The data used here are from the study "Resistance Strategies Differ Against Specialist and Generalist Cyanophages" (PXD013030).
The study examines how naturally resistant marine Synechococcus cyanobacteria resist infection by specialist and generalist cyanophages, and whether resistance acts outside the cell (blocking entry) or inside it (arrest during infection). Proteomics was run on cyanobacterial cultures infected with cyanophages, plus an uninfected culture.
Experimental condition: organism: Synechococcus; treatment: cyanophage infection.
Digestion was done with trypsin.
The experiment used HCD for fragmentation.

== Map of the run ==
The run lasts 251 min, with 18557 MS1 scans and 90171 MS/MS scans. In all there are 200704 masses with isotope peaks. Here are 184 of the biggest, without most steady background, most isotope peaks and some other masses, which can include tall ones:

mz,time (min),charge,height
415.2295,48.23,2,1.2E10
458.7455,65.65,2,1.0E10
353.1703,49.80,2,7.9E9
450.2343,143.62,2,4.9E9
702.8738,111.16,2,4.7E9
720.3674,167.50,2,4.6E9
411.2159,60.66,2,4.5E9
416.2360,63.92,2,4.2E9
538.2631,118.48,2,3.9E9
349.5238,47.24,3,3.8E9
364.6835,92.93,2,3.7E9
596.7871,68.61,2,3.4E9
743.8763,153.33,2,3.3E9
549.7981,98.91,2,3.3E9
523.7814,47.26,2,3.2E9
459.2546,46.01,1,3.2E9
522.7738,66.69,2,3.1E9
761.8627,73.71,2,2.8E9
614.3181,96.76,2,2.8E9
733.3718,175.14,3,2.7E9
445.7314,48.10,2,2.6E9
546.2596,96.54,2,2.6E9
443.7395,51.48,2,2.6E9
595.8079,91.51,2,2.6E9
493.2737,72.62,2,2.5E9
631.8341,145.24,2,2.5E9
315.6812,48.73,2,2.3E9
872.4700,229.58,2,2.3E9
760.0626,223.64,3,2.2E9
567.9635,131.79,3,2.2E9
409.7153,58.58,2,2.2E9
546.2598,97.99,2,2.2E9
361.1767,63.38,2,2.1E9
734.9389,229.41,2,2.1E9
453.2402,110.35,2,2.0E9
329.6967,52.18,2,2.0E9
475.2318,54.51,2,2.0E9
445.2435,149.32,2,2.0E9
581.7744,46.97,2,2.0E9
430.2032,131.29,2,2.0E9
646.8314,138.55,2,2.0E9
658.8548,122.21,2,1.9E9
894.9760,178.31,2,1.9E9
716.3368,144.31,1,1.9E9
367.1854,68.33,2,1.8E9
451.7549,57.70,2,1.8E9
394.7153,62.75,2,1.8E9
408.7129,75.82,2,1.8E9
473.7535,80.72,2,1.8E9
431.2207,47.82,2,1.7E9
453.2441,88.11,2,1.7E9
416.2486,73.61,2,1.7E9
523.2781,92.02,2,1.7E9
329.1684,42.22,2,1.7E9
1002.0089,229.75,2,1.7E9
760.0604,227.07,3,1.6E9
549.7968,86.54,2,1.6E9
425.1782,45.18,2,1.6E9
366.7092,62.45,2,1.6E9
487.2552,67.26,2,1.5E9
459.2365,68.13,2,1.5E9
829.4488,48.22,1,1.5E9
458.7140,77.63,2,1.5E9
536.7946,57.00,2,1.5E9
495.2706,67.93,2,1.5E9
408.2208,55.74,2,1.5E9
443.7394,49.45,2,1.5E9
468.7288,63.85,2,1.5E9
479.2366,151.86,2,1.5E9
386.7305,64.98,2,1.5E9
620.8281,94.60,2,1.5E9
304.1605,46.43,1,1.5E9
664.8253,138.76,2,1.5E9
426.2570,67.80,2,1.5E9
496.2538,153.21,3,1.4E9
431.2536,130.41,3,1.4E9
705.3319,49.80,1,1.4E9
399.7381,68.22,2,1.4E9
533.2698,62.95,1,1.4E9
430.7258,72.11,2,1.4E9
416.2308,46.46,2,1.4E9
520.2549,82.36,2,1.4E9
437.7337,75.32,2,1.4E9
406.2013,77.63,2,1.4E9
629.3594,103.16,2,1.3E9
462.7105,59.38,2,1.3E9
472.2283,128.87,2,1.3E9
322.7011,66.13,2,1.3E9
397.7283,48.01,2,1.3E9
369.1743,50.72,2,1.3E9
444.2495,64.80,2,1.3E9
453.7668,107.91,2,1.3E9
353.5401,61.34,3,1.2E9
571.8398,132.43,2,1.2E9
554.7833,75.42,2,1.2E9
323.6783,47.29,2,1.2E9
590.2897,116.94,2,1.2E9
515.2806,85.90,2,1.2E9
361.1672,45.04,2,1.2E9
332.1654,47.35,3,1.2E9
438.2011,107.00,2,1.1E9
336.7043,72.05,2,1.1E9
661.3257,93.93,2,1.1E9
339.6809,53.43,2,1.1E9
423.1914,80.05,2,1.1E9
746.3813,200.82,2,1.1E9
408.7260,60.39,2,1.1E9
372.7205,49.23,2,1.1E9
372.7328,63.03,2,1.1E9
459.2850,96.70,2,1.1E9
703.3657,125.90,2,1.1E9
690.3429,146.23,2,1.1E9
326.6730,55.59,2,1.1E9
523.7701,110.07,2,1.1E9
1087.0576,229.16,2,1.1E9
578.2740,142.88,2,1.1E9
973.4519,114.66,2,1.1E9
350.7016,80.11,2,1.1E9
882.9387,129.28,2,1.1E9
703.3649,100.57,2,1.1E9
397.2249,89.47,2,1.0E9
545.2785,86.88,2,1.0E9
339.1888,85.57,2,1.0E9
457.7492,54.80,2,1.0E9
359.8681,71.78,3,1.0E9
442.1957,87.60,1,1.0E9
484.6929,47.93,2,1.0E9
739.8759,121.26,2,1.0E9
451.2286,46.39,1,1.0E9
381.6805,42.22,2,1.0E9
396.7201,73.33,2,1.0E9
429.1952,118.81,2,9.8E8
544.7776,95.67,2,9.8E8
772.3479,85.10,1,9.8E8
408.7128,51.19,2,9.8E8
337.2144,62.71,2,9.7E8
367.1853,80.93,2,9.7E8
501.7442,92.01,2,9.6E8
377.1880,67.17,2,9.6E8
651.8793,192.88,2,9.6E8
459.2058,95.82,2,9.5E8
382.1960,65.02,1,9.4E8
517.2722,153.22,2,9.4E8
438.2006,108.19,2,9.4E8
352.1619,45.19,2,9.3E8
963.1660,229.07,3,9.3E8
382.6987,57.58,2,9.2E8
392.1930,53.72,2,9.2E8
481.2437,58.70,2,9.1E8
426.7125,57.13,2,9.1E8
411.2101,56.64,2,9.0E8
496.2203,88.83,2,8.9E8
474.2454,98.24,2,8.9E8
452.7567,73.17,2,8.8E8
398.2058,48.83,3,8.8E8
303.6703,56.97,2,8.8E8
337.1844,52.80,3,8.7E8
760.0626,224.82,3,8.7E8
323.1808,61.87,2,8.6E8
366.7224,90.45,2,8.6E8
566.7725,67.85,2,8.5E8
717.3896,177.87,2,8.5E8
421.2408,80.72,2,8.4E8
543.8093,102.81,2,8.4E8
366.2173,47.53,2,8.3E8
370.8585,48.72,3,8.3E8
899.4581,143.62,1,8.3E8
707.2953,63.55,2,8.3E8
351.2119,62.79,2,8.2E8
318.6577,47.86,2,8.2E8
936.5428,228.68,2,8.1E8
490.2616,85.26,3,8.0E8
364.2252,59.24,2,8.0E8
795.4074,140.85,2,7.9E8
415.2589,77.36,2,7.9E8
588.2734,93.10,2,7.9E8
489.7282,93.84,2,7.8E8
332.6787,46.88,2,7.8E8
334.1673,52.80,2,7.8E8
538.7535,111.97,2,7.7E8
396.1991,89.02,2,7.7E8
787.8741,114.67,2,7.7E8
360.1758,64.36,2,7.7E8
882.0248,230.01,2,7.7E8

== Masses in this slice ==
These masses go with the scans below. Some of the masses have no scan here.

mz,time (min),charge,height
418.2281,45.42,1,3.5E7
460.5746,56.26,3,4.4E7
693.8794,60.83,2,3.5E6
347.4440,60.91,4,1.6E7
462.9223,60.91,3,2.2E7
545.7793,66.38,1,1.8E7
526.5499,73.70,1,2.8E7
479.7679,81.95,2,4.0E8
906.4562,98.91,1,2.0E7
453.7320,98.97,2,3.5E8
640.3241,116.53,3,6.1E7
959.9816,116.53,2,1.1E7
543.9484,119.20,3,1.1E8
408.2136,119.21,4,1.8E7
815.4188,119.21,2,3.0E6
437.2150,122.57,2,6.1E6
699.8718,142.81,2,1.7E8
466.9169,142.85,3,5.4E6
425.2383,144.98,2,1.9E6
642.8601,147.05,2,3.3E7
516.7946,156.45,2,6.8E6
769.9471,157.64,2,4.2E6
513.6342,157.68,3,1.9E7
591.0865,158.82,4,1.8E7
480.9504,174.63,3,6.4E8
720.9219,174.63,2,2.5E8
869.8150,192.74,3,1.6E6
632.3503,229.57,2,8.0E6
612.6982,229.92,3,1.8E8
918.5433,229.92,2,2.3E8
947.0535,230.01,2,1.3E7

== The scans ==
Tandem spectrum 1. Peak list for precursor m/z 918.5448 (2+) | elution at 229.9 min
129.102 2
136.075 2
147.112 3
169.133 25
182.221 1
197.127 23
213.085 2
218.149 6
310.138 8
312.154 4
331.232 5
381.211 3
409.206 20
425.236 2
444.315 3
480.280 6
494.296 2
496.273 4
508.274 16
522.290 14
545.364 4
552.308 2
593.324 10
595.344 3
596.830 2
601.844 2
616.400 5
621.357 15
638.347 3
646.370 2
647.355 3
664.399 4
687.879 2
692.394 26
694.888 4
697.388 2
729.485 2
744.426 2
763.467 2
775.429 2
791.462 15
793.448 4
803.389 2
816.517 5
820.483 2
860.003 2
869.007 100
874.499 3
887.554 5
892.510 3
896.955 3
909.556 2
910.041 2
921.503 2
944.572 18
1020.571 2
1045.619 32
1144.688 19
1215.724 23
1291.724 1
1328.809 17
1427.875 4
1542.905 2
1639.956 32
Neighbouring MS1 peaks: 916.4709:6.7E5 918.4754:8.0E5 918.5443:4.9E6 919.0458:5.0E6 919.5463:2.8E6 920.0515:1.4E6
Best hit: VPPDVLAVTGASLATLLAK
Posterior probability: 99%
Explained peaks: y18^2 at 869.01 | y11 at 1045.62 | y17 at 1639.96 | b7 at 692.39 | a2 at 169.13 | y13 at 1215.72 | b2 at 197.13 | b4 at 409.21 | y12 at 1144.69 | y10 at 944.57 | y14 at 1328.81 | b5 at 508.27 | b8 at 791.46 | b6 at 621.36 | int. PPDVL at 522.29 | int. PPDVLA at 593.32 | int. PPD at 310.14 | a5 at 480.28 | y2 at 218.15 | y8 at 816.52 | y3 at 331.23 | y6 at 616.40 | y9 at 887.55 | a7 at 664.40 | int. PDV at 312.15 | y5 at 545.36 | y15 at 1427.88 | int. PDVLA at 496.27 | a4 at 381.21 | b9-H2O at 874.50 | y4 at 444.32 | int. PDVLAV at 595.34 | b9 at 892.51 | y1 at 147.11 | y17^2 at 820.48 | y16 at 1542.91 | y18-H2O^2 at 860.00 | b11 at 1020.57 | y7 at 729.49 | y1-H2O at 129.10 | int. PDVL at 425.24 | int. PD at 213.09 | a8 at 763.47 | b14 at 1291.72

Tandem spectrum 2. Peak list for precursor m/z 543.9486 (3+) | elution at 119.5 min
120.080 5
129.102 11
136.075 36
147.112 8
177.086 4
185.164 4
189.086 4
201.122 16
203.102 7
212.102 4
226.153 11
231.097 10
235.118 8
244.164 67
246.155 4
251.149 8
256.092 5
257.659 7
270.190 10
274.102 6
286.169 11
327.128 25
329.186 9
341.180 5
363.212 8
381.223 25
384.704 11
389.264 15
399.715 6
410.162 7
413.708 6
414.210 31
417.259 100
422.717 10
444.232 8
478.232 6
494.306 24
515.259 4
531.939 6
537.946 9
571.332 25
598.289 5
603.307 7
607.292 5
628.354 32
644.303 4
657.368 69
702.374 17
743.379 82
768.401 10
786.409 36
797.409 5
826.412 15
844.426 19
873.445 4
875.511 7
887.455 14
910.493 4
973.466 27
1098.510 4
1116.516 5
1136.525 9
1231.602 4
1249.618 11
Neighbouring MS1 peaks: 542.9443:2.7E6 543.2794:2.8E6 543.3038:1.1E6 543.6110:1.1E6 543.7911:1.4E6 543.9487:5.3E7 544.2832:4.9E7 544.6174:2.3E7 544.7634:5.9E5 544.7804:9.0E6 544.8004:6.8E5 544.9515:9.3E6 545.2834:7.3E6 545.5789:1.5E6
Best hit: RIFPGGDTEYLHPK
Posterior probability: 99%
Explained peaks: b3 at 417.26 | b7 at 743.38 | y5 at 657.37 | y2 at 244.16 | y6 at 786.41 | Y immonium at 136.08 | b6 at 628.35 | int. YLH at 414.21 | b9 at 973.47 | int. PGGD at 327.13 | b5 at 571.33 | y3 at 381.22 | y4 at 494.31 | b8 at 844.43 | a3 at 389.26 | b8-H2O at 826.41 | y7 at 887.46 | y6-H2O^2 at 384.70 | y2-H2O at 226.15 | b11 at 1249.62 | y1-H2O at 129.10 | b5^2 at 286.17 | b8^2 at 422.72 | int. TE at 231.10 | y6-H2O at 768.40 | b2 at 270.19 | y5^2 at 329.19 | b10 at 1136.53 | prec-H2O^3 at 537.95 | y3-H2O at 363.21 | int. HP at 235.12 | int. LH at 251.15 | y1 at 147.11 | y7^2 at 444.23 | int. TE-CO at 203.10 | b4^2 at 257.66 | b9-H2O^2 at 478.23 | int. GDT at 274.10 | b8-H2O^2 at 413.71 | y11^2 at 607.29 | int. GDT-H2O at 256.09 | y11-H2O^2 at 598.29 | F immonium at 120.08 | y10 at 1116.52 | b11-H2O at 1231.60 | int. PGG at 212.10 | y10-H2O at 1098.51

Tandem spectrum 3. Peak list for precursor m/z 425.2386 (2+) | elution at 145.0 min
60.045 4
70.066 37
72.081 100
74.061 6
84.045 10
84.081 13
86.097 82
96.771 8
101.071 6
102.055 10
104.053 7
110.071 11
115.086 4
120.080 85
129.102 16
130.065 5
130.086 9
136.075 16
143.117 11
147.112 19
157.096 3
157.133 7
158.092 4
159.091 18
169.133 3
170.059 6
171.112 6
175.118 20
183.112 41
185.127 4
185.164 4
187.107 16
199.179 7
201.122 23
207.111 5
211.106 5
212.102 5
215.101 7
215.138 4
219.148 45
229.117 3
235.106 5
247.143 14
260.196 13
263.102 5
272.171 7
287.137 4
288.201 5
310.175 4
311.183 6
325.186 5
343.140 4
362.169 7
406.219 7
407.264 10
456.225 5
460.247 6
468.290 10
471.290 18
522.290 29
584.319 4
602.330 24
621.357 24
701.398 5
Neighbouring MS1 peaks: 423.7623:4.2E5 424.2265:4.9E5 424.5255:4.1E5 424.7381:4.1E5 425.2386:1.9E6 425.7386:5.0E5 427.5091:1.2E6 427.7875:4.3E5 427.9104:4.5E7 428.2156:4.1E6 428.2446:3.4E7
Best hit: EVVDFLK
Posterior probability: 98%
Explained peaks: V immonium at 72.08 | F immonium at 120.08 | L/I immonium at 86.10 | y4 at 522.29 | y5 at 621.36 | a2 at 201.12 | y1 at 147.11 | y1-H2O at 129.10 | int. VD-CO at 187.11 | K-NH3 immonium at 84.08 | y2 at 260.20 | E-H2O immonium at 84.05 | y3 at 407.26 | a1 at 102.06 | y1-NH3 at 130.09 | int. VD at 215.10 | int. VDF at 362.17 | y5^2 at 311.18 | int. DF at 263.10 | b2-H2O at 211.11 | int. DF-CO at 235.11 | b3-H2O at 310.18 | b2 at 229.12

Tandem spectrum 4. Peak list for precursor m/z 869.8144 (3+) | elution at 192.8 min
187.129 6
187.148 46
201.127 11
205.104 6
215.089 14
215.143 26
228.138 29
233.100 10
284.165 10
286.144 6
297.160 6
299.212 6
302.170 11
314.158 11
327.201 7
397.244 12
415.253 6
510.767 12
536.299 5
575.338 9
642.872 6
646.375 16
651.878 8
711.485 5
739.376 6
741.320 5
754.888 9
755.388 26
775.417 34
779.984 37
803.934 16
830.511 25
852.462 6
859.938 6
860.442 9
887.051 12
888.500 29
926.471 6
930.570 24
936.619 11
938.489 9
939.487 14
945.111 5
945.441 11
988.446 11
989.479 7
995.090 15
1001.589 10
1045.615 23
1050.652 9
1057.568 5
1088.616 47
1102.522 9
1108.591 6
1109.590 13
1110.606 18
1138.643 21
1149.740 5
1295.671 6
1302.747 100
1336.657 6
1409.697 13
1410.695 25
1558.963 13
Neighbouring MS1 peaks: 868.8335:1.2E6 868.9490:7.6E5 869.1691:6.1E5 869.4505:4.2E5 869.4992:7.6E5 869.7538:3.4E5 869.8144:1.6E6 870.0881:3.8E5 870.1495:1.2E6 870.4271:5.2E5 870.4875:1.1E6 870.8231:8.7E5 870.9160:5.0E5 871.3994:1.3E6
Best hit: unidentified

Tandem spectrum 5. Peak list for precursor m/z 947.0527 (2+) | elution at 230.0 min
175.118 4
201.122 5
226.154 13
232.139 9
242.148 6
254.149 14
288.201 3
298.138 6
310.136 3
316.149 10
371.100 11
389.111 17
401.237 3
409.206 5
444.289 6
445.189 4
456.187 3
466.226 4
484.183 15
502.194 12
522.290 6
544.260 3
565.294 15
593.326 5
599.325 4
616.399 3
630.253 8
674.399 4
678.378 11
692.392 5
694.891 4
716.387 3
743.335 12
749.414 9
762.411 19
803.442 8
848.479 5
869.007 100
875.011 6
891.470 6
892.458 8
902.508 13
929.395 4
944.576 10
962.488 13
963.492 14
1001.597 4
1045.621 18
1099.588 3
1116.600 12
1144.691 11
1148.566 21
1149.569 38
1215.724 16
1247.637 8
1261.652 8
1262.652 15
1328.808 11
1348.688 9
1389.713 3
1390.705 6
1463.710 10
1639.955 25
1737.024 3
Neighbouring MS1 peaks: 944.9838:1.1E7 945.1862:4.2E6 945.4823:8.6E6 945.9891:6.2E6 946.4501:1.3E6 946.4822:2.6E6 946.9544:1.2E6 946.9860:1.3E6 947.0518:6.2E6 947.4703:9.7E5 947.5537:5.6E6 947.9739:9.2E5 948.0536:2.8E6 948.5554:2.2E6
Against scan 1, the neutral mass is about 57.02 Da heavier. Shared peaks include that scan's y6, y10, y11, y12, y13, y14, y17 and y18^2. Moved by the same mass: scan 1's b2 to 254.15, b4 to 466.23, b5 to 565.29, b6 to 678.38, b7 to 749.41.
Best hit: (+57.02)-VPPDVLAVTGASLATLLAK
Posterior probability: 90%
Explained peaks: y18^2 at 869.01 | y17 at 1639.96 | y11 at 1045.62 | y13 at 1215.72 | b5 at 565.29 | b2 at 254.15 | a2 at 226.15 | y14 at 1328.81 | y12 at 1144.69 | b6 at 678.38 | y10 at 944.58 | b7 at 749.41 | int. PPDVL at 522.29 | int. PPDV at 409.21 | int. PPDVLA at 593.33 | y2-NH3 at 201.12 | b8 at 848.48 | b4 at 466.23 | int. PPD at 310.14 | y6 at 616.40

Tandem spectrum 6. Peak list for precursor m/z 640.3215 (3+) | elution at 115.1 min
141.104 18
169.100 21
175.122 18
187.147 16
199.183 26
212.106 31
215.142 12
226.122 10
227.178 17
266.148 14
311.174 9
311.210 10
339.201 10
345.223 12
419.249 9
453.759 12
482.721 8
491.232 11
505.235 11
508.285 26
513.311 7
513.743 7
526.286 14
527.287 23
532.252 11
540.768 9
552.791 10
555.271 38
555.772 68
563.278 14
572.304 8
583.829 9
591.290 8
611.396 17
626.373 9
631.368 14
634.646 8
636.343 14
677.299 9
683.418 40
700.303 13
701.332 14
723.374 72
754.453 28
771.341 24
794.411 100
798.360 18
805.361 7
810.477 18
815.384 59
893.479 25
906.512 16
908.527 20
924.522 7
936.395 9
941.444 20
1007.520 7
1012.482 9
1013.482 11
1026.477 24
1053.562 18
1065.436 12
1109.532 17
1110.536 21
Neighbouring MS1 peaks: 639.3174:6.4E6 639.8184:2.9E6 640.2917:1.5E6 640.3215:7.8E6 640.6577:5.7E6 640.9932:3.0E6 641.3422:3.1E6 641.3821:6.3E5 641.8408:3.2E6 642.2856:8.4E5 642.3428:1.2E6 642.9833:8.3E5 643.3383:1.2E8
Best hit: KLNTDENPNVASQYGIR
Posterior probability: 99%
Explained peaks: y7 at 794.41 | y6 at 723.37 | b7 at 815.38 | b5-NH3 at 555.27 | y4 at 508.29 | y8 at 893.48 | b9 at 1026.48 | b7-NH3 at 798.36 | y5 at 636.34 | b10^2 at 563.28 | y3 at 345.22 | b9-NH3^2 at 505.24 | b3-NH3 at 339.20 | y10^2 at 552.79 | prec-NH3^3 at 634.65 | b5 at 572.30 | b9^2 at 513.74 | y9 at 1007.52

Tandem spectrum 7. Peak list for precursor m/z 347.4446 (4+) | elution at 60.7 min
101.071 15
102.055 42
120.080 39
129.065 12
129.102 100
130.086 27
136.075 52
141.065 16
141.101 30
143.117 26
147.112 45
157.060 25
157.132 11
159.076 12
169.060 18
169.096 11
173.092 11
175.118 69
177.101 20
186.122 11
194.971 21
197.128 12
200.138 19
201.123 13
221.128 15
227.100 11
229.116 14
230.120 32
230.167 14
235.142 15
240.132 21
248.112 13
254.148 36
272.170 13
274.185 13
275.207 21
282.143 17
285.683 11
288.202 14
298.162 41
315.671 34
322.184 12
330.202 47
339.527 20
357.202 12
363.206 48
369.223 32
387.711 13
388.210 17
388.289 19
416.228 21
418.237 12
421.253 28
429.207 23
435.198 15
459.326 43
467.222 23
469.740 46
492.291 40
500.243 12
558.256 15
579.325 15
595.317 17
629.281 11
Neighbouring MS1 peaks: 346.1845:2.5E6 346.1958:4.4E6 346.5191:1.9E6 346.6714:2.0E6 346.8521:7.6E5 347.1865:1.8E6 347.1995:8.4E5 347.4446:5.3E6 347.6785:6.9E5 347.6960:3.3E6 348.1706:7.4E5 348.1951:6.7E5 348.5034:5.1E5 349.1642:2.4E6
Best hit: EGIAKNDAEALKK
Posterior probability: 99%
Explained peaks: y1-H2O at 129.10 | y10^3 at 363.21 | y6^2 at 330.20 | y1 at 147.11 | y4 at 459.33 | a1 at 102.06 | b6-H2O^2 at 298.16 | y1-NH3 at 130.09 | int. AKND at 429.21 | y2 at 275.21 | y9^3 at 339.53 | y3 at 388.29 | b2-H2O at 169.06 | b6-H2O at 595.32 | b3-H2O at 282.14 | y4^2 at 230.17 | a2 at 159.08 | b10^2 at 500.24 | y5-H2O^2 at 285.68

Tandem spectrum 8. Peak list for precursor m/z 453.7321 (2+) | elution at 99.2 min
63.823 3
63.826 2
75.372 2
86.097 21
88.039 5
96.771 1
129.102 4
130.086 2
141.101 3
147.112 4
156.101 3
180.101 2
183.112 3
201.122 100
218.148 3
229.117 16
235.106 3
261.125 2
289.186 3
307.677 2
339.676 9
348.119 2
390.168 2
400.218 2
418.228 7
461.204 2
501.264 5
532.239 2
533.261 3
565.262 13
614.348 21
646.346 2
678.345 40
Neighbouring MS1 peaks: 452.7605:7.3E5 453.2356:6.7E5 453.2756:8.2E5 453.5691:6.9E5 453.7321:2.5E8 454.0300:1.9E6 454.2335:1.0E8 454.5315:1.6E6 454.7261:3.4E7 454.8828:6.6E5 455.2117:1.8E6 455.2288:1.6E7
Best hit: DILM(+15.99)EAAK
Posterior probability: 99%
Explained peaks: a2 at 201.12 | y6 at 678.35 | y6-CH4SO at 614.35 | L/I immonium at 86.10 | b2 at 229.12 | y5 at 565.26 | y6^2 at 339.68 | y4 at 418.23 | y5-CH4SO at 501.26 | a1 at 88.04 | y1 at 147.11 | y1-H2O at 129.10 | y3 at 289.19 | y2 at 218.15 | y6-CH4SO^2 at 307.68 | int. M(+15.99)EA at 348.12 | int. LM(+15.99)EA at 461.20 | y1-NH3 at 130.09 | int. LM(+15.99) at 261.13 | int. LM(+15.99)E at 390.17 | y4-H2O at 400.22

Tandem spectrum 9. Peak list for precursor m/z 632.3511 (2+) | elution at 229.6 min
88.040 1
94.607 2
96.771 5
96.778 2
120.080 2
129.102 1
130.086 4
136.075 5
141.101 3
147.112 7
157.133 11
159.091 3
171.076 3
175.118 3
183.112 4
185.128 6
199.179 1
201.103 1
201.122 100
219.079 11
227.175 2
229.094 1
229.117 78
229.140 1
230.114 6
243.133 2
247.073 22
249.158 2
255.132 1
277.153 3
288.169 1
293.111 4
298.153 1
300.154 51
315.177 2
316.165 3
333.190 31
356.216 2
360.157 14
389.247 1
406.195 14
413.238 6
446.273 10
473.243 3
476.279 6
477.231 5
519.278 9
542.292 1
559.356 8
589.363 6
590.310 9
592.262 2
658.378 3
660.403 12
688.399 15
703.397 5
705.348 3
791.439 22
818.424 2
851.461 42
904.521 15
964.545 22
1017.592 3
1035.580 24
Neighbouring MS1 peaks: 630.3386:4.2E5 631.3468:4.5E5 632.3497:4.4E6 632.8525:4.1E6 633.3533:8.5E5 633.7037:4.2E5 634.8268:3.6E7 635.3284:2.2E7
Best hit: DLALYELIWK
Posterior probability: 99%
Explained peaks: a2 at 201.12 | b2 at 229.12 | b3 at 300.15 | y6 at 851.46 | y2 at 333.19 | y8 at 1035.58 | y7 at 964.55 | y5 at 688.40 | int. LYE at 406.20 | int. LA-CO at 157.13 | y3 at 446.27 | int. LYEL at 519.28 | y4 at 559.36 | y1 at 147.11 | b4 at 413.24 | int. LA at 185.13 | Y immonium at 136.08 | int. ALYE at 477.23 | int. YE at 293.11 | y1-NH3 at 130.09 | int. LY at 277.15 | W immonium at 159.09 | b6 at 705.35 | y2-NH3 at 316.17 | int. LY-CO at 249.16 | int. ELI at 356.22 | y2-H2O at 315.18 | int. LI at 227.18 | b7 at 818.42 | int. EL at 243.13 | int. LI-CO at 199.18 | a1 at 88.04 | y1-H2O at 129.10 | int. ELIW at 542.29

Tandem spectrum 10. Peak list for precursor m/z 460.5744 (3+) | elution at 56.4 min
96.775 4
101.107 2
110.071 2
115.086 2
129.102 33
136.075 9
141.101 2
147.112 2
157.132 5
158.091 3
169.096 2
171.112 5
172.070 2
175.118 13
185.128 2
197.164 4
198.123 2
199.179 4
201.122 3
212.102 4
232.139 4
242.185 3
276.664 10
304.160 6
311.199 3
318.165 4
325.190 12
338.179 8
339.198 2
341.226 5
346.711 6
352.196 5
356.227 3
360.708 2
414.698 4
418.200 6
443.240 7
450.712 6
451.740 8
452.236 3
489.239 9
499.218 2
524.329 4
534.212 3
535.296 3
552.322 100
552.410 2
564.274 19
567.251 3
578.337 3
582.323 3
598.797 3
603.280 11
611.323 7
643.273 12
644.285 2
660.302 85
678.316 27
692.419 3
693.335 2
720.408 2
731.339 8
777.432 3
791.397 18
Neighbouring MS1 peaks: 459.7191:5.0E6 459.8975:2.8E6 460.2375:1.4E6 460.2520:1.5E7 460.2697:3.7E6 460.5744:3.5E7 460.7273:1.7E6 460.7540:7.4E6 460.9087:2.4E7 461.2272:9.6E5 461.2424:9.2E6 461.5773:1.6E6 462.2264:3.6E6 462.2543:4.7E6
Best hit: ALRPNPAGNANER
Posterior probability: 99%
Explained peaks: b5 at 552.32 | y6 at 660.30 | y1 at 175.12 | b6^2 at 325.19 | y6-NH3 at 643.27 | y5 at 603.28 | b5^2 at 276.66 | y4 at 489.24 | y7 at 731.34 | y2 at 304.16 | y3 at 418.20 | b7-NH3^2 at 352.20 | b3 at 341.23 | a2 at 157.13 | y8^2 at 414.70 | a5 at 524.33 | int. PN at 212.10 | b5-NH3 at 535.30 | b8 at 777.43 | y1-NH3 at 158.09 | a7 at 692.42 | b2 at 185.13 | b7 at 720.41 | int. GN at 172.07 | b7^2 at 360.71 | int. PA-CO at 141.10 | int. PA at 169.10

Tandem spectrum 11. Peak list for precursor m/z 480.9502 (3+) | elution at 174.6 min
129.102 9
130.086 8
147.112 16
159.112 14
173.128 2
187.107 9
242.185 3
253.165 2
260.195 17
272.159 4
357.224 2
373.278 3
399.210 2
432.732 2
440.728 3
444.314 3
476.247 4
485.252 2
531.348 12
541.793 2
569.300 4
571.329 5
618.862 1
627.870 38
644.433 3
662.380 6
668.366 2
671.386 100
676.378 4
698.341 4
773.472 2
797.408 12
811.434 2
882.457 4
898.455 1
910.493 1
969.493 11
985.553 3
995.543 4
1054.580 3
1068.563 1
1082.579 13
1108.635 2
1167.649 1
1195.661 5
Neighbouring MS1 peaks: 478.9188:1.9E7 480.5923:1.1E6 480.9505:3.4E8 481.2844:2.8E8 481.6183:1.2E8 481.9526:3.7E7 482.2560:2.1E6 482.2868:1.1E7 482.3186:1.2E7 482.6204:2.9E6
Best hit: VSIRPDEISAILK
Posterior probability: 99%
Explained peaks: y12^2 at 671.39 | y11^2 at 627.87 | y2 at 260.20 | y1 at 147.11 | a2 at 159.11 | b7 at 797.41 | y5 at 531.35 | y1-H2O at 129.10 | b2 at 187.11 | y1-NH3 at 130.09 | y12-H2O^2 at 662.38 | y10^2 at 571.33 | int. ISA at 272.16 | y3 at 373.28 | y9 at 985.55 | y2-H2O at 242.19 | y4 at 444.31 | y6 at 644.43 | int. SIR at 357.22 | y7 at 773.47 | b6 at 668.37 | b7^2 at 399.21 | b8 at 910.49 | y11-H2O^2 at 618.86 | b10 at 1068.56

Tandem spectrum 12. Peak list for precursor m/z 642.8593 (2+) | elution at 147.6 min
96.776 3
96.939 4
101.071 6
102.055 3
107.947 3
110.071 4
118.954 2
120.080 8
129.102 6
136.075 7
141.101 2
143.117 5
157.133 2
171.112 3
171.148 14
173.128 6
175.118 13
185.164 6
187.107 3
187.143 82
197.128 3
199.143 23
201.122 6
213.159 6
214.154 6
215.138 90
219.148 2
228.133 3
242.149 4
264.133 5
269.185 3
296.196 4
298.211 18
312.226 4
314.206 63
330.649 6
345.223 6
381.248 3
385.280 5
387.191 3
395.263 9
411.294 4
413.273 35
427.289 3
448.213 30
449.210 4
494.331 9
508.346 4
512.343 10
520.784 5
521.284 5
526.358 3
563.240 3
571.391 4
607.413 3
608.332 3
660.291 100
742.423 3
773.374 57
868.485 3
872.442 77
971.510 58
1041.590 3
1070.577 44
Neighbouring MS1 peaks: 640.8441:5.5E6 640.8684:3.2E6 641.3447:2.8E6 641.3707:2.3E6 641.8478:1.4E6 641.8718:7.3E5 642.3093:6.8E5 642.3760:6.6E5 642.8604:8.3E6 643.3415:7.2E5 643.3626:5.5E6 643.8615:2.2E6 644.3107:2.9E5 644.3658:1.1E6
Best hit: TIVVVLPDSGER
Posterior probability: 99%
Explained peaks: y6 at 660.29 | b2 at 215.14 | a2 at 187.14 | y8 at 872.44 | b3 at 314.21 | y9 at 971.51 | y7 at 773.37 | y10 at 1070.58 | b4 at 413.27 | y4 at 448.21 | int. VV at 199.14 | int. VVV at 298.21 | int. VV-CO at 171.15 | y1 at 175.12 | b5 at 512.34 | b5-H2O at 494.33 | b4-H2O at 395.26 | int. IV at 213.16 | int. IV-CO at 185.16 | y6^2 at 330.65 | a4 at 385.28 | b3-H2O at 296.20 | int. IVV at 312.23 | int. IVVV at 411.29 | b6-H2O at 607.41 | y5 at 563.24 | y7^2 at 387.19 | b2-H2O at 197.13 | E immonium at 102.06

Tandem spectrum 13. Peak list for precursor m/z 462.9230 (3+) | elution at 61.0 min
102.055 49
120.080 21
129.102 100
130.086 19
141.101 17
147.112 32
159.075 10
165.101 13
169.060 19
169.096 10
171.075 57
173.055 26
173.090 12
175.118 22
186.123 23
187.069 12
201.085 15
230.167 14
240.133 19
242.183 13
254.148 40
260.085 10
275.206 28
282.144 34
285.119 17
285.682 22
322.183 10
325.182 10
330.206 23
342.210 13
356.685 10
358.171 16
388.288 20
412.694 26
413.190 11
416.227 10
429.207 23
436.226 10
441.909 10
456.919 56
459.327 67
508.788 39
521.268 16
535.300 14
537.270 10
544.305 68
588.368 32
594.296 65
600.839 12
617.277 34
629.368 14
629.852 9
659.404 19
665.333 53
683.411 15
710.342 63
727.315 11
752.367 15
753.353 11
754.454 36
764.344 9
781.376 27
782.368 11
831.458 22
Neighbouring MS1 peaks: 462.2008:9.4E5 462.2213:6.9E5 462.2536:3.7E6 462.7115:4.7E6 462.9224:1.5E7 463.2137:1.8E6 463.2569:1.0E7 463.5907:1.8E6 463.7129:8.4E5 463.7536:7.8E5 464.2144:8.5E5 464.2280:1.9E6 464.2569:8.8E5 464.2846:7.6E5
Same neutral mass as scan 7, in a different charge state and at about the same time. The peaks in common include that scan's y1, y2, y3, y4, y4^2 and y6^2.
Best hit: EGIAKNDAEALKK
Posterior probability: 99%
Explained peaks: y1-H2O at 129.10 | y10^2 at 544.31 | y4 at 459.33 | b7-H2O at 710.34 | prec-H2O^3 at 456.92 | a1 at 102.06 | y9^2 at 508.79 | b3-H2O at 282.14 | y1 at 147.11 | y5 at 588.37 | y2 at 275.21 | b8-H2O at 781.38 | int. AKND at 429.21 | y6^2 at 330.21 | y5-H2O^2 at 285.68 | y3 at 388.29 | b2-H2O at 169.06 | y1-NH3 at 130.09 | y6 at 659.40 | int. KND at 358.17 | int. AE at 201.09 | y10-H2O^2 at 535.30 | y4^2 at 230.17 | int. LK at 242.18 | b2 at 187.07 | int. AE-CO at 173.09 | b8-NH3 at 782.37 | y8-NH3^2 at 436.23 | a2 at 159.08

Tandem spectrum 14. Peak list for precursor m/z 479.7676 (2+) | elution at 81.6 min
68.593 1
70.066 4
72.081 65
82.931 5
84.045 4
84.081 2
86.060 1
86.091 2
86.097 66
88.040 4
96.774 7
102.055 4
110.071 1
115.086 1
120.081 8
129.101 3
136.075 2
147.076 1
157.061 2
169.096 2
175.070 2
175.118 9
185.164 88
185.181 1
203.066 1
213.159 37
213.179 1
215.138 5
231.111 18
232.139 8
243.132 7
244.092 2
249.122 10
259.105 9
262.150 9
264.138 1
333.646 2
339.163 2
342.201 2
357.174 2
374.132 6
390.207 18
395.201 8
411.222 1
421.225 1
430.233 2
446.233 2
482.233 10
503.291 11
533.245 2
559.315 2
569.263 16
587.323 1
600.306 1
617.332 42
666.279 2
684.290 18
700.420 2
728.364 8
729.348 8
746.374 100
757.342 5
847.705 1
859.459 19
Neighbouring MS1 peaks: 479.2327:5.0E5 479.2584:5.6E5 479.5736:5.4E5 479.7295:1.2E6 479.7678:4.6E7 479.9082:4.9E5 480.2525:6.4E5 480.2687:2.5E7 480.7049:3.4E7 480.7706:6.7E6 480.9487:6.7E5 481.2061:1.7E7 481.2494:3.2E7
Best hit: VLENIQSR
Posterior probability: 99%
Explained peaks: y6 at 746.37 | a2 at 185.16 | L/I immonium at 86.10 | V immonium at 72.08 | y5 at 617.33 | b2 at 213.16 | y7 at 859.46 | y3 at 390.21 | y4 at 503.29 | y1 at 175.12 | y2 at 262.15 | y6-NH3 at 729.35 | y6-H2O at 728.36 | int. LE at 243.13 | int. LE-CO at 215.14 | E immonium at 102.06 | E-H2O immonium at 84.05 | int. LEN at 357.17 | int. LEN-H2O at 339.16 | int. EN at 244.09 | y7^2 at 430.23 | b3 at 342.20 | y7-H2O^2 at 421.23 | y5-NH3 at 600.31

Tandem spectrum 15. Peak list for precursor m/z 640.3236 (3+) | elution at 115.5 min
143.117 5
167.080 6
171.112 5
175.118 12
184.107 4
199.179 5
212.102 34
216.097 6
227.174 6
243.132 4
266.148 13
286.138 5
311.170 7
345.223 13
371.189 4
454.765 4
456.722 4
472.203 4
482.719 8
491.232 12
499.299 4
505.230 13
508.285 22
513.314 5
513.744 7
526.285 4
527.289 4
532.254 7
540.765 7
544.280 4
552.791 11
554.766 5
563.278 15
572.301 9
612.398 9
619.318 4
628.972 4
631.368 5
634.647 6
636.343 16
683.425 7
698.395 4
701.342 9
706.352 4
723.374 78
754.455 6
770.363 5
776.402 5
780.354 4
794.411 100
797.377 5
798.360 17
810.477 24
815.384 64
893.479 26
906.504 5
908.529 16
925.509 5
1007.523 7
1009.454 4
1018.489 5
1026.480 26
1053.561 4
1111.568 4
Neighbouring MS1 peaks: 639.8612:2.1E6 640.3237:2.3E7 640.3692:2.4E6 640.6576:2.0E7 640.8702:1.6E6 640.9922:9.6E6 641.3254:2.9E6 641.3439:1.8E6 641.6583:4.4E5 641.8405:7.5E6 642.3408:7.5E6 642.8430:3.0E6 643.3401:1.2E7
Same precursor as scan 6 and at about the same time. Recurring here: that scan's y3, y4, y5, y6, y7, y8, y9 and y10^2.
Best hit: KLNTDENPNVASQYGIR
Posterior probability: 99%
Explained peaks: y7 at 794.41 | y6 at 723.37 | b7 at 815.38 | int. NP at 212.10 | b9 at 1026.48 | y8 at 893.48 | y4 at 508.29 | b7-NH3 at 798.36 | y5 at 636.34 | b10^2 at 563.28 | y3 at 345.22 | b9-NH3^2 at 505.23 | y1 at 175.12 | y10^2 at 552.79 | b6 at 701.34 | b5 at 572.30 | b9^2 at 513.74 | y9 at 1007.52 | int. PNV at 311.17 | prec-NH3^3 at 634.65 | int. NT at 216.10 | b7-H2O at 797.38 | y7-H2O at 776.40 | int. VA at 171.11 | int. VA-CO at 143.12 | b10-NH3^2 at 554.77 | b8^2 at 456.72 | b9-NH3 at 1009.45 | int. NP-CO at 184.11 | y5-NH3 at 619.32 | y10-NH3^2 at 544.28

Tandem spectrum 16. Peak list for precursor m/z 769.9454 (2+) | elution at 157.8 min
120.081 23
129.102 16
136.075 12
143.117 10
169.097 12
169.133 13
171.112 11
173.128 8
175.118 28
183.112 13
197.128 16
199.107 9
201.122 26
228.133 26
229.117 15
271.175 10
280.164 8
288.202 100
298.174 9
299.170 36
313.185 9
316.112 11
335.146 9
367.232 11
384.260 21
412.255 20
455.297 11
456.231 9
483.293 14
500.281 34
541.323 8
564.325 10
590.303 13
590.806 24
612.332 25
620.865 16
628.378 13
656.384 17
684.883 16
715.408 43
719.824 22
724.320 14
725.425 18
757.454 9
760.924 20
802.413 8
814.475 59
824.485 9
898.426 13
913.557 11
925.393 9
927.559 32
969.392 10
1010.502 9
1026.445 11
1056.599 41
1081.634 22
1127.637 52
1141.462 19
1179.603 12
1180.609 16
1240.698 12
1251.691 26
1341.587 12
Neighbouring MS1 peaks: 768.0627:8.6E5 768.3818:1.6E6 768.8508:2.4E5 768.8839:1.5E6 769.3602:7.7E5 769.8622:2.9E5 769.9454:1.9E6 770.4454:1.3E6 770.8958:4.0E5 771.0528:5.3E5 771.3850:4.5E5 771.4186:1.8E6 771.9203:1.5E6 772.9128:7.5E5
Best hit: AGVALAEIVSKPDLR
Posterior probability: 99%
Explained peaks: y2 at 288.20 | y7 at 814.48 | y10 at 1127.64 | y6 at 715.41 | y9 at 1056.60 | b4 at 299.17 | y4 at 500.28 | y8 at 927.56 | y1 at 175.12 | int. DL-CO at 201.12 | b3 at 228.13 | b13 at 1251.69 | b7 at 612.33 | a5 at 384.26 | b5 at 412.26 | y12^2 at 656.38 | y11^2 at 620.87 | int. DL at 229.12 | b6 at 483.29 | y5 at 628.38 | a6 at 455.30 | int. VA at 171.11 | y2-NH3 at 271.18 | y10^2 at 564.33 | int. VA-CO at 143.12 | b9 at 824.49 | int. SKP at 313.19

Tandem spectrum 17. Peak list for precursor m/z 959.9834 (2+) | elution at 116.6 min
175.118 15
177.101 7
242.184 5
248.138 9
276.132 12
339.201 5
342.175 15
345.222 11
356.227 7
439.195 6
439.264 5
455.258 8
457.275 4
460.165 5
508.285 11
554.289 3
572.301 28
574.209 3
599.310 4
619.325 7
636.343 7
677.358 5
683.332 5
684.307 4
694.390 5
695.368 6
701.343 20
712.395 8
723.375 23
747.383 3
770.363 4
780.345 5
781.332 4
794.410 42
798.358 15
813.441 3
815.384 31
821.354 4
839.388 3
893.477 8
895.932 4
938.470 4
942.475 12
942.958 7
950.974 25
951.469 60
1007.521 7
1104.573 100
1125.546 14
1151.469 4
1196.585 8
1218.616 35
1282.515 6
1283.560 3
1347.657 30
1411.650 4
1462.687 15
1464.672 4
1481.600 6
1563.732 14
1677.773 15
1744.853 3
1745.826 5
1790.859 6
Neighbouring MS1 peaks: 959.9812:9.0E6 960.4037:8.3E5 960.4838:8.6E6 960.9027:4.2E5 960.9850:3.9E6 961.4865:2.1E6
Same neutral mass as scan 15, at another charge. Recurring here: scan 15's y1, y3, y4, y5, y6, y7, y8 and y9.
Best hit: KLNTDENPNVASQYGIR
Posterior probability: 99%
Explained peaks: y10 at 1104.57 | prec-NH3^2 at 951.47 | y7 at 794.41 | y11 at 1218.62 | b7 at 815.38 | y12 at 1347.66 | b5 at 572.30 | prec-H2O^2 at 950.97 | y6 at 723.38 | b6 at 701.34 | y15 at 1677.77 | b7-NH3 at 798.36 | y13 at 1462.69 | y1 at 175.12 | b10 at 1125.55 | y14 at 1563.73 | y3 at 345.22 | y4 at 508.29 | b11 at 1196.59 | y8 at 893.48 | b3 at 356.23 | y5 at 636.34 | y9 at 1007.52 | y16 at 1790.86 | int. NTDE at 460.17 | b6-H2O at 683.33 | b4-H2O at 439.26 | b2 at 242.18 | b3-NH3 at 339.20 | y16^2 at 895.93 | b4 at 457.28 | b5-H2O at 554.29 | y15^2 at 839.39 | b16 at 1744.85

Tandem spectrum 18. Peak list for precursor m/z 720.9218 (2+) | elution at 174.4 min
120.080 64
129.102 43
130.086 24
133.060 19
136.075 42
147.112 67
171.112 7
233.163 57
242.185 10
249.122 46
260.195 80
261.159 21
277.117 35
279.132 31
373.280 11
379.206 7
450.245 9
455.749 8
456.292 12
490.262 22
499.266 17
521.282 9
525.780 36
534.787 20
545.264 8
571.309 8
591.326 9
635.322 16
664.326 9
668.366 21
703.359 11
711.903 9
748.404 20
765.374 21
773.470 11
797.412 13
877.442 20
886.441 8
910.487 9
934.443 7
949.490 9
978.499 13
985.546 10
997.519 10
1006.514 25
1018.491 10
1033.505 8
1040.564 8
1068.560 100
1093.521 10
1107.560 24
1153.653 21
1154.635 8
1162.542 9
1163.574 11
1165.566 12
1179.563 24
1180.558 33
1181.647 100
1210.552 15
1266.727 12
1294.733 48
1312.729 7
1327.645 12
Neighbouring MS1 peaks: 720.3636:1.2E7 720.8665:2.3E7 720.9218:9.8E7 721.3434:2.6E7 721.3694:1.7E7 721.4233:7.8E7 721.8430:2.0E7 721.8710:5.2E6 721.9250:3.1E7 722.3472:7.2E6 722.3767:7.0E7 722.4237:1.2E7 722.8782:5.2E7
Same neutral mass as scan 11, in a different charge state and at about the same time. Shared peaks include that scan's b7, b8, b10, y1, y2, y3, y7 and y9.
Best hit: VSIRPDEISAILK
Posterior probability: 99%
Explained peaks: b11 at 1181.65 | b10 at 1068.56 | y2 at 260.20 | y1 at 147.11 | b12 at 1294.73 | y1-H2O at 129.10 | b10-H2O^2 at 525.78 | y1-NH3 at 130.09 | b9-H2O^2 at 490.26 | b6 at 668.37 | a11 at 1153.65 | b10^2 at 534.79 | b9^2 at 499.27 | b7 at 797.41 | a12 at 1266.73 | b4 at 456.29 | y7 at 773.47 | y3 at 373.28 | y2-H2O at 242.19 | y9 at 985.55 | b9 at 997.52 | prec-H2O^2 at 711.90 | b11^2 at 591.33 | b8 at 910.49 | b8^2 at 455.75 | a10 at 1040.56

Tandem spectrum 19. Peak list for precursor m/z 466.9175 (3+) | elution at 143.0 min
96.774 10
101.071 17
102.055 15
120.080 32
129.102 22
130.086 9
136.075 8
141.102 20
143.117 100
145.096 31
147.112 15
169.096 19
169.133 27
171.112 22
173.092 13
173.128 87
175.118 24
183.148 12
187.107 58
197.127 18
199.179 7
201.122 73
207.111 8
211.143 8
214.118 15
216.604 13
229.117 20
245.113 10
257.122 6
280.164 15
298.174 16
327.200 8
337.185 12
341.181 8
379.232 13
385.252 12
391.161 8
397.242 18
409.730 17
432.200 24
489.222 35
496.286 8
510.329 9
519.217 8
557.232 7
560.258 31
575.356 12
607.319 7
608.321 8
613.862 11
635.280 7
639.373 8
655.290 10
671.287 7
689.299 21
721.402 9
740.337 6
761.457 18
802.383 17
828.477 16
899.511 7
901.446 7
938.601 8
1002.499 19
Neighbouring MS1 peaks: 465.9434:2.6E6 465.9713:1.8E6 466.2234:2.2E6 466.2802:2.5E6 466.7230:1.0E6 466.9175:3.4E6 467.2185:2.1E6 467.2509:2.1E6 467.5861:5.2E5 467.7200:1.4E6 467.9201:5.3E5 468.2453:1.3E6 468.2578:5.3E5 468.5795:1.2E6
Best hit: SIPVTLVEAGPC(+57.02)R
Posterior probability: 99%
Explained peaks: a2 at 173.13 | b2 at 201.12 | y4 at 489.22 | y5 at 560.26 | y3 at 432.20 | y1 at 175.12 | y6 at 689.30 | y9 at 1002.50 | b4 at 397.24 | b3 at 298.17 | E immonium at 102.06 | b3-H2O at 280.16 | y3^2 at 216.60 | b4-H2O at 379.23 | y4^2 at 245.11 | int. PVTLV at 510.33 | y6-H2O at 671.29 | y8 at 901.45

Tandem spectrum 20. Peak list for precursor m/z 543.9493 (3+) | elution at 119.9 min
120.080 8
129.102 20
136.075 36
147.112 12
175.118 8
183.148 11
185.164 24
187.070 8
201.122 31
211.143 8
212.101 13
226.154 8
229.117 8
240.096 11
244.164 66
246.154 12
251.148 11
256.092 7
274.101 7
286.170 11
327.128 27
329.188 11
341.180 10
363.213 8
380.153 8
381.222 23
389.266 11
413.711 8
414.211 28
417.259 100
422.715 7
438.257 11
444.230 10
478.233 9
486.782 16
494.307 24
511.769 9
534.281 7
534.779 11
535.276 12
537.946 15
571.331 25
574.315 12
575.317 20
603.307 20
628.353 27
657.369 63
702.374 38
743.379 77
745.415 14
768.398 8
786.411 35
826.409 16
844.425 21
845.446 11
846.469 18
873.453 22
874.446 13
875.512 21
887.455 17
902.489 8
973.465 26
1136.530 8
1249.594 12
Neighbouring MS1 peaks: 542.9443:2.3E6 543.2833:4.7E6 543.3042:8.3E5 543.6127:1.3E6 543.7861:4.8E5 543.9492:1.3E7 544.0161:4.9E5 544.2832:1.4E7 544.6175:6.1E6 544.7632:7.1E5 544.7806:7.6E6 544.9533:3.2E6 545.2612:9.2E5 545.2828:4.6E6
The same precursor as scan 2 and at about the same time. The peaks in common include that scan's y2, y3, y4, y5, y5^2, y6, y7 and y7^2.
Best hit: RIFPGGDTEYLHPK
Posterior probability: 99%
Explained peaks: b3 at 417.26 | b7 at 743.38 | y2 at 244.16 | y5 at 657.37 | Y immonium at 136.08 | y6 at 786.41 | int. YLH at 414.21 | int. PGGD at 327.13 | b6 at 628.35 | b9 at 973.47 | b5 at 571.33 | y4 at 494.31 | y3 at 381.22 | b8 at 844.43 | y1-H2O at 129.10 | y7 at 887.46 | b8-H2O at 826.41 | prec-H2O^3 at 537.95 | int. PGG at 212.10 | y1 at 147.11 | y5^2 at 329.19 | a3 at 389.27 | int. LH at 251.15 | b5^2 at 286.17 | y7^2 at 444.23 | b9-H2O^2 at 478.23 | y3-H2O at 363.21 | y2-H2O at 226.15 | F immonium at 120.08 | y6-H2O at 768.40 | b10 at 1136.53 | b8-H2O^2 at 413.71 | int. GDT-H2O at 256.09 | int. GDT at 274.10 | b8^2 at 422.72

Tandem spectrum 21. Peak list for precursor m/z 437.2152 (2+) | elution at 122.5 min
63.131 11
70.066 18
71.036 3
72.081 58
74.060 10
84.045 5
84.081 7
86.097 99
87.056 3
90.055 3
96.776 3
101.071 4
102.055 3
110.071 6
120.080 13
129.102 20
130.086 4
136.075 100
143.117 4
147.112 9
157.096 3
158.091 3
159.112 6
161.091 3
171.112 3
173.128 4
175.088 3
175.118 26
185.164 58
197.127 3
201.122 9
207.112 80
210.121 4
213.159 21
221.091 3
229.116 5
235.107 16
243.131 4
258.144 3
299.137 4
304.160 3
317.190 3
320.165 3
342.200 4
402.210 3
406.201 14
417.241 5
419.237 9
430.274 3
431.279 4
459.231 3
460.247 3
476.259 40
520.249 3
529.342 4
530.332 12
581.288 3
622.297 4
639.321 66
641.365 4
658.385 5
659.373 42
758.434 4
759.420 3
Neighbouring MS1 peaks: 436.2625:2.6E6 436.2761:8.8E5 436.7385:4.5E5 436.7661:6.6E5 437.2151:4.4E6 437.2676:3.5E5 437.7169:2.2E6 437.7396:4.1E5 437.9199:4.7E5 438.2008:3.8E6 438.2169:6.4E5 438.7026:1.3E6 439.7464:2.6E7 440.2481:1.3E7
Best hit: AYYGPFR
Posterior probability: 90%
Explained peaks: Y immonium at 136.08 | a2 at 207.11 | y5 at 639.32 | y4 at 476.26 | y1 at 175.12 | P immonium at 70.07 | b2 at 235.11 | F immonium at 120.08 | y3 at 419.24 | y5-NH3 at 622.30 | y3-NH3 at 402.21 | y1-NH3 at 158.09 | y5^2 at 320.17 | y4-NH3 at 459.23 | int. YG at 221.09

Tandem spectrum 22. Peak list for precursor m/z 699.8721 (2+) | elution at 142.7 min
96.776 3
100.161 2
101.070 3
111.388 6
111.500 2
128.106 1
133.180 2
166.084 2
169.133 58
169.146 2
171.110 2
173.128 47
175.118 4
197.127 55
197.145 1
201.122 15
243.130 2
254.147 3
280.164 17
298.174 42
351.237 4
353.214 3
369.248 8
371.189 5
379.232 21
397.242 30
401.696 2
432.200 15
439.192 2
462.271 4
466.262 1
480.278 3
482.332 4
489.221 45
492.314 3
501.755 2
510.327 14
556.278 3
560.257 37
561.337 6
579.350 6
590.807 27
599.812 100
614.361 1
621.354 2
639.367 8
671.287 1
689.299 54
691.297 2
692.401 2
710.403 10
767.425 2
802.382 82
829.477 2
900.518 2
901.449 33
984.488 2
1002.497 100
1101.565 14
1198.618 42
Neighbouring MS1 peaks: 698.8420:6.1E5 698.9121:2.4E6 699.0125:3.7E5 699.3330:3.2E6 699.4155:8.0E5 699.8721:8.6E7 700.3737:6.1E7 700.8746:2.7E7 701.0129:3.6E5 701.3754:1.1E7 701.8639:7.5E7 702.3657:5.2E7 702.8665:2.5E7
Best hit: SIPVTVLEAGPC(+57.02)R
Posterior probability: 60%
Next best: SIPVTLVEAGPC(+57.02)R, probability 15%; something unlisted, probability 25%
Explained peaks (best match): y9 at 1002.50 | y11^2 at 599.81 | y7 at 802.38 | int. PV-CO at 169.13 | int. PV at 197.13 | y6 at 689.30 | a2 at 173.13 | y4 at 489.22 | b3 at 298.17 | y11 at 1198.62 | y5 at 560.26 | y8 at 901.45 | b4 at 397.24 | y11-H2O^2 at 590.81 | b4-H2O at 379.23 | b3-H2O at 280.16 | b2 at 201.12 | y3 at 432.20 | y10 at 1101.57 | int. PVTVL at 510.33 | a4 at 369.25 | int. PVTVLE at 639.37 | b6-H2O at 579.35 | int. LEAG at 371.19 | y1 at 175.12 | b5-H2O at 480.28 | int. LE at 243.13 | y9^2 at 501.76 | y9-H2O at 984.49 | y7^2 at 401.70 | y6-H2O at 671.29

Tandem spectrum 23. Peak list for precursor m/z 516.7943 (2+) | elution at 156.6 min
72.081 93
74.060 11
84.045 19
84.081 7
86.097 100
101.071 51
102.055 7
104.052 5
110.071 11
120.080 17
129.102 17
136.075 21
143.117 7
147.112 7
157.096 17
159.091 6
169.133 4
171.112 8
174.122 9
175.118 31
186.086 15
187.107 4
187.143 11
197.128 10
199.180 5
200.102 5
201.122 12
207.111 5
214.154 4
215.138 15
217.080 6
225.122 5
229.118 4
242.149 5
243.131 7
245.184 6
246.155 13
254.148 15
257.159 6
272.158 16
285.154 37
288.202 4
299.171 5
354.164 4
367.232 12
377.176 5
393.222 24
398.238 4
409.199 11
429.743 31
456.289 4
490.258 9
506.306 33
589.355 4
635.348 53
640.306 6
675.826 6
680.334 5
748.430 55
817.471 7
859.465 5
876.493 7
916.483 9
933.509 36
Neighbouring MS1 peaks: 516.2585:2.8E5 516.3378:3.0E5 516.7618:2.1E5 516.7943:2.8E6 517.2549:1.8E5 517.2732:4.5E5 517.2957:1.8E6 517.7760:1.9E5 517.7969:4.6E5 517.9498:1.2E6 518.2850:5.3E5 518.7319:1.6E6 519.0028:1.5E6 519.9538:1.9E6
Best hit: VGQLELFAR
Posterior probability: 99%
Explained peaks: L/I immonium at 86.10 | V immonium at 72.08 | y6 at 748.43 | y5 at 635.35 | Q immonium at 101.07 | b3 at 285.15 | y8 at 933.51 | y4 at 506.31 | y7-H2O^2 at 429.74 | y1 at 175.12 | y3 at 393.22 | E-H2O immonium at 84.05 | F immonium at 120.08 | a2 at 129.10 | b2 at 157.10 | int. LE-CO at 215.14 | int. GQ at 186.09 | y2 at 246.16 | y8-NH3 at 916.48 | y7 at 876.49 | E immonium at 102.06 | int. LE at 243.13 | a3 at 257.16 | int. QL at 242.15 | y7-NH3 at 859.47 | int. GQL at 299.17 | int. LE-H2O at 225.12 | int. QL-CO at 214.15 | b4 at 398.24

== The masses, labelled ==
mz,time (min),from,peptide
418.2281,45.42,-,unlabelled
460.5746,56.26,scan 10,ALRPNPAGNANER
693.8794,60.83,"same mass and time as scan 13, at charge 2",EGIAKNDAEALKK
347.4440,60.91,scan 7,EGIAKNDAEALKK
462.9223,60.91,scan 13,EGIAKNDAEALKK
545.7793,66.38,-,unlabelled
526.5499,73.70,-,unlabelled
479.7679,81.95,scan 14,VLENIQSR
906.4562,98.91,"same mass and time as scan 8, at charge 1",DILM(+15.99)EAAK
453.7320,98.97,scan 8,DILM(+15.99)EAAK
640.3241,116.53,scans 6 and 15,KLNTDENPNVASQYGIR
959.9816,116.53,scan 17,KLNTDENPNVASQYGIR
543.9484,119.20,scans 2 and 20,RIFPGGDTEYLHPK
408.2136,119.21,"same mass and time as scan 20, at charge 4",RIFPGGDTEYLHPK
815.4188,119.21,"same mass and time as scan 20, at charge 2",RIFPGGDTEYLHPK
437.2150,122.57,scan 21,AYYGPFR
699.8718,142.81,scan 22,SIPVTVLEAGPC(+57.02)R (uncertain)
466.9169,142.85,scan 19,SIPVTLVEAGPC(+57.02)R
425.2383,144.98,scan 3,EVVDFLK
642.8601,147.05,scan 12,TIVVVLPDSGER
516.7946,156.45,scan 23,VGQLELFAR
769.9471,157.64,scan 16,AGVALAEIVSKPDLR
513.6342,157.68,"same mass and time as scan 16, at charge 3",AGVALAEIVSKPDLR
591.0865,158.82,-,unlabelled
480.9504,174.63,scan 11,VSIRPDEISAILK
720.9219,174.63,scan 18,VSIRPDEISAILK
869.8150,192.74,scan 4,unlabelled
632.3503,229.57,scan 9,DLALYELIWK
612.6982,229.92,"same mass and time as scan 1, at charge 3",VPPDVLAVTGASLATLLAK
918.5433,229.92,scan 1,VPPDVLAVTGASLATLLAK
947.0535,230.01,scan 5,(+57.02)-VPPDVLAVTGASLATLLAK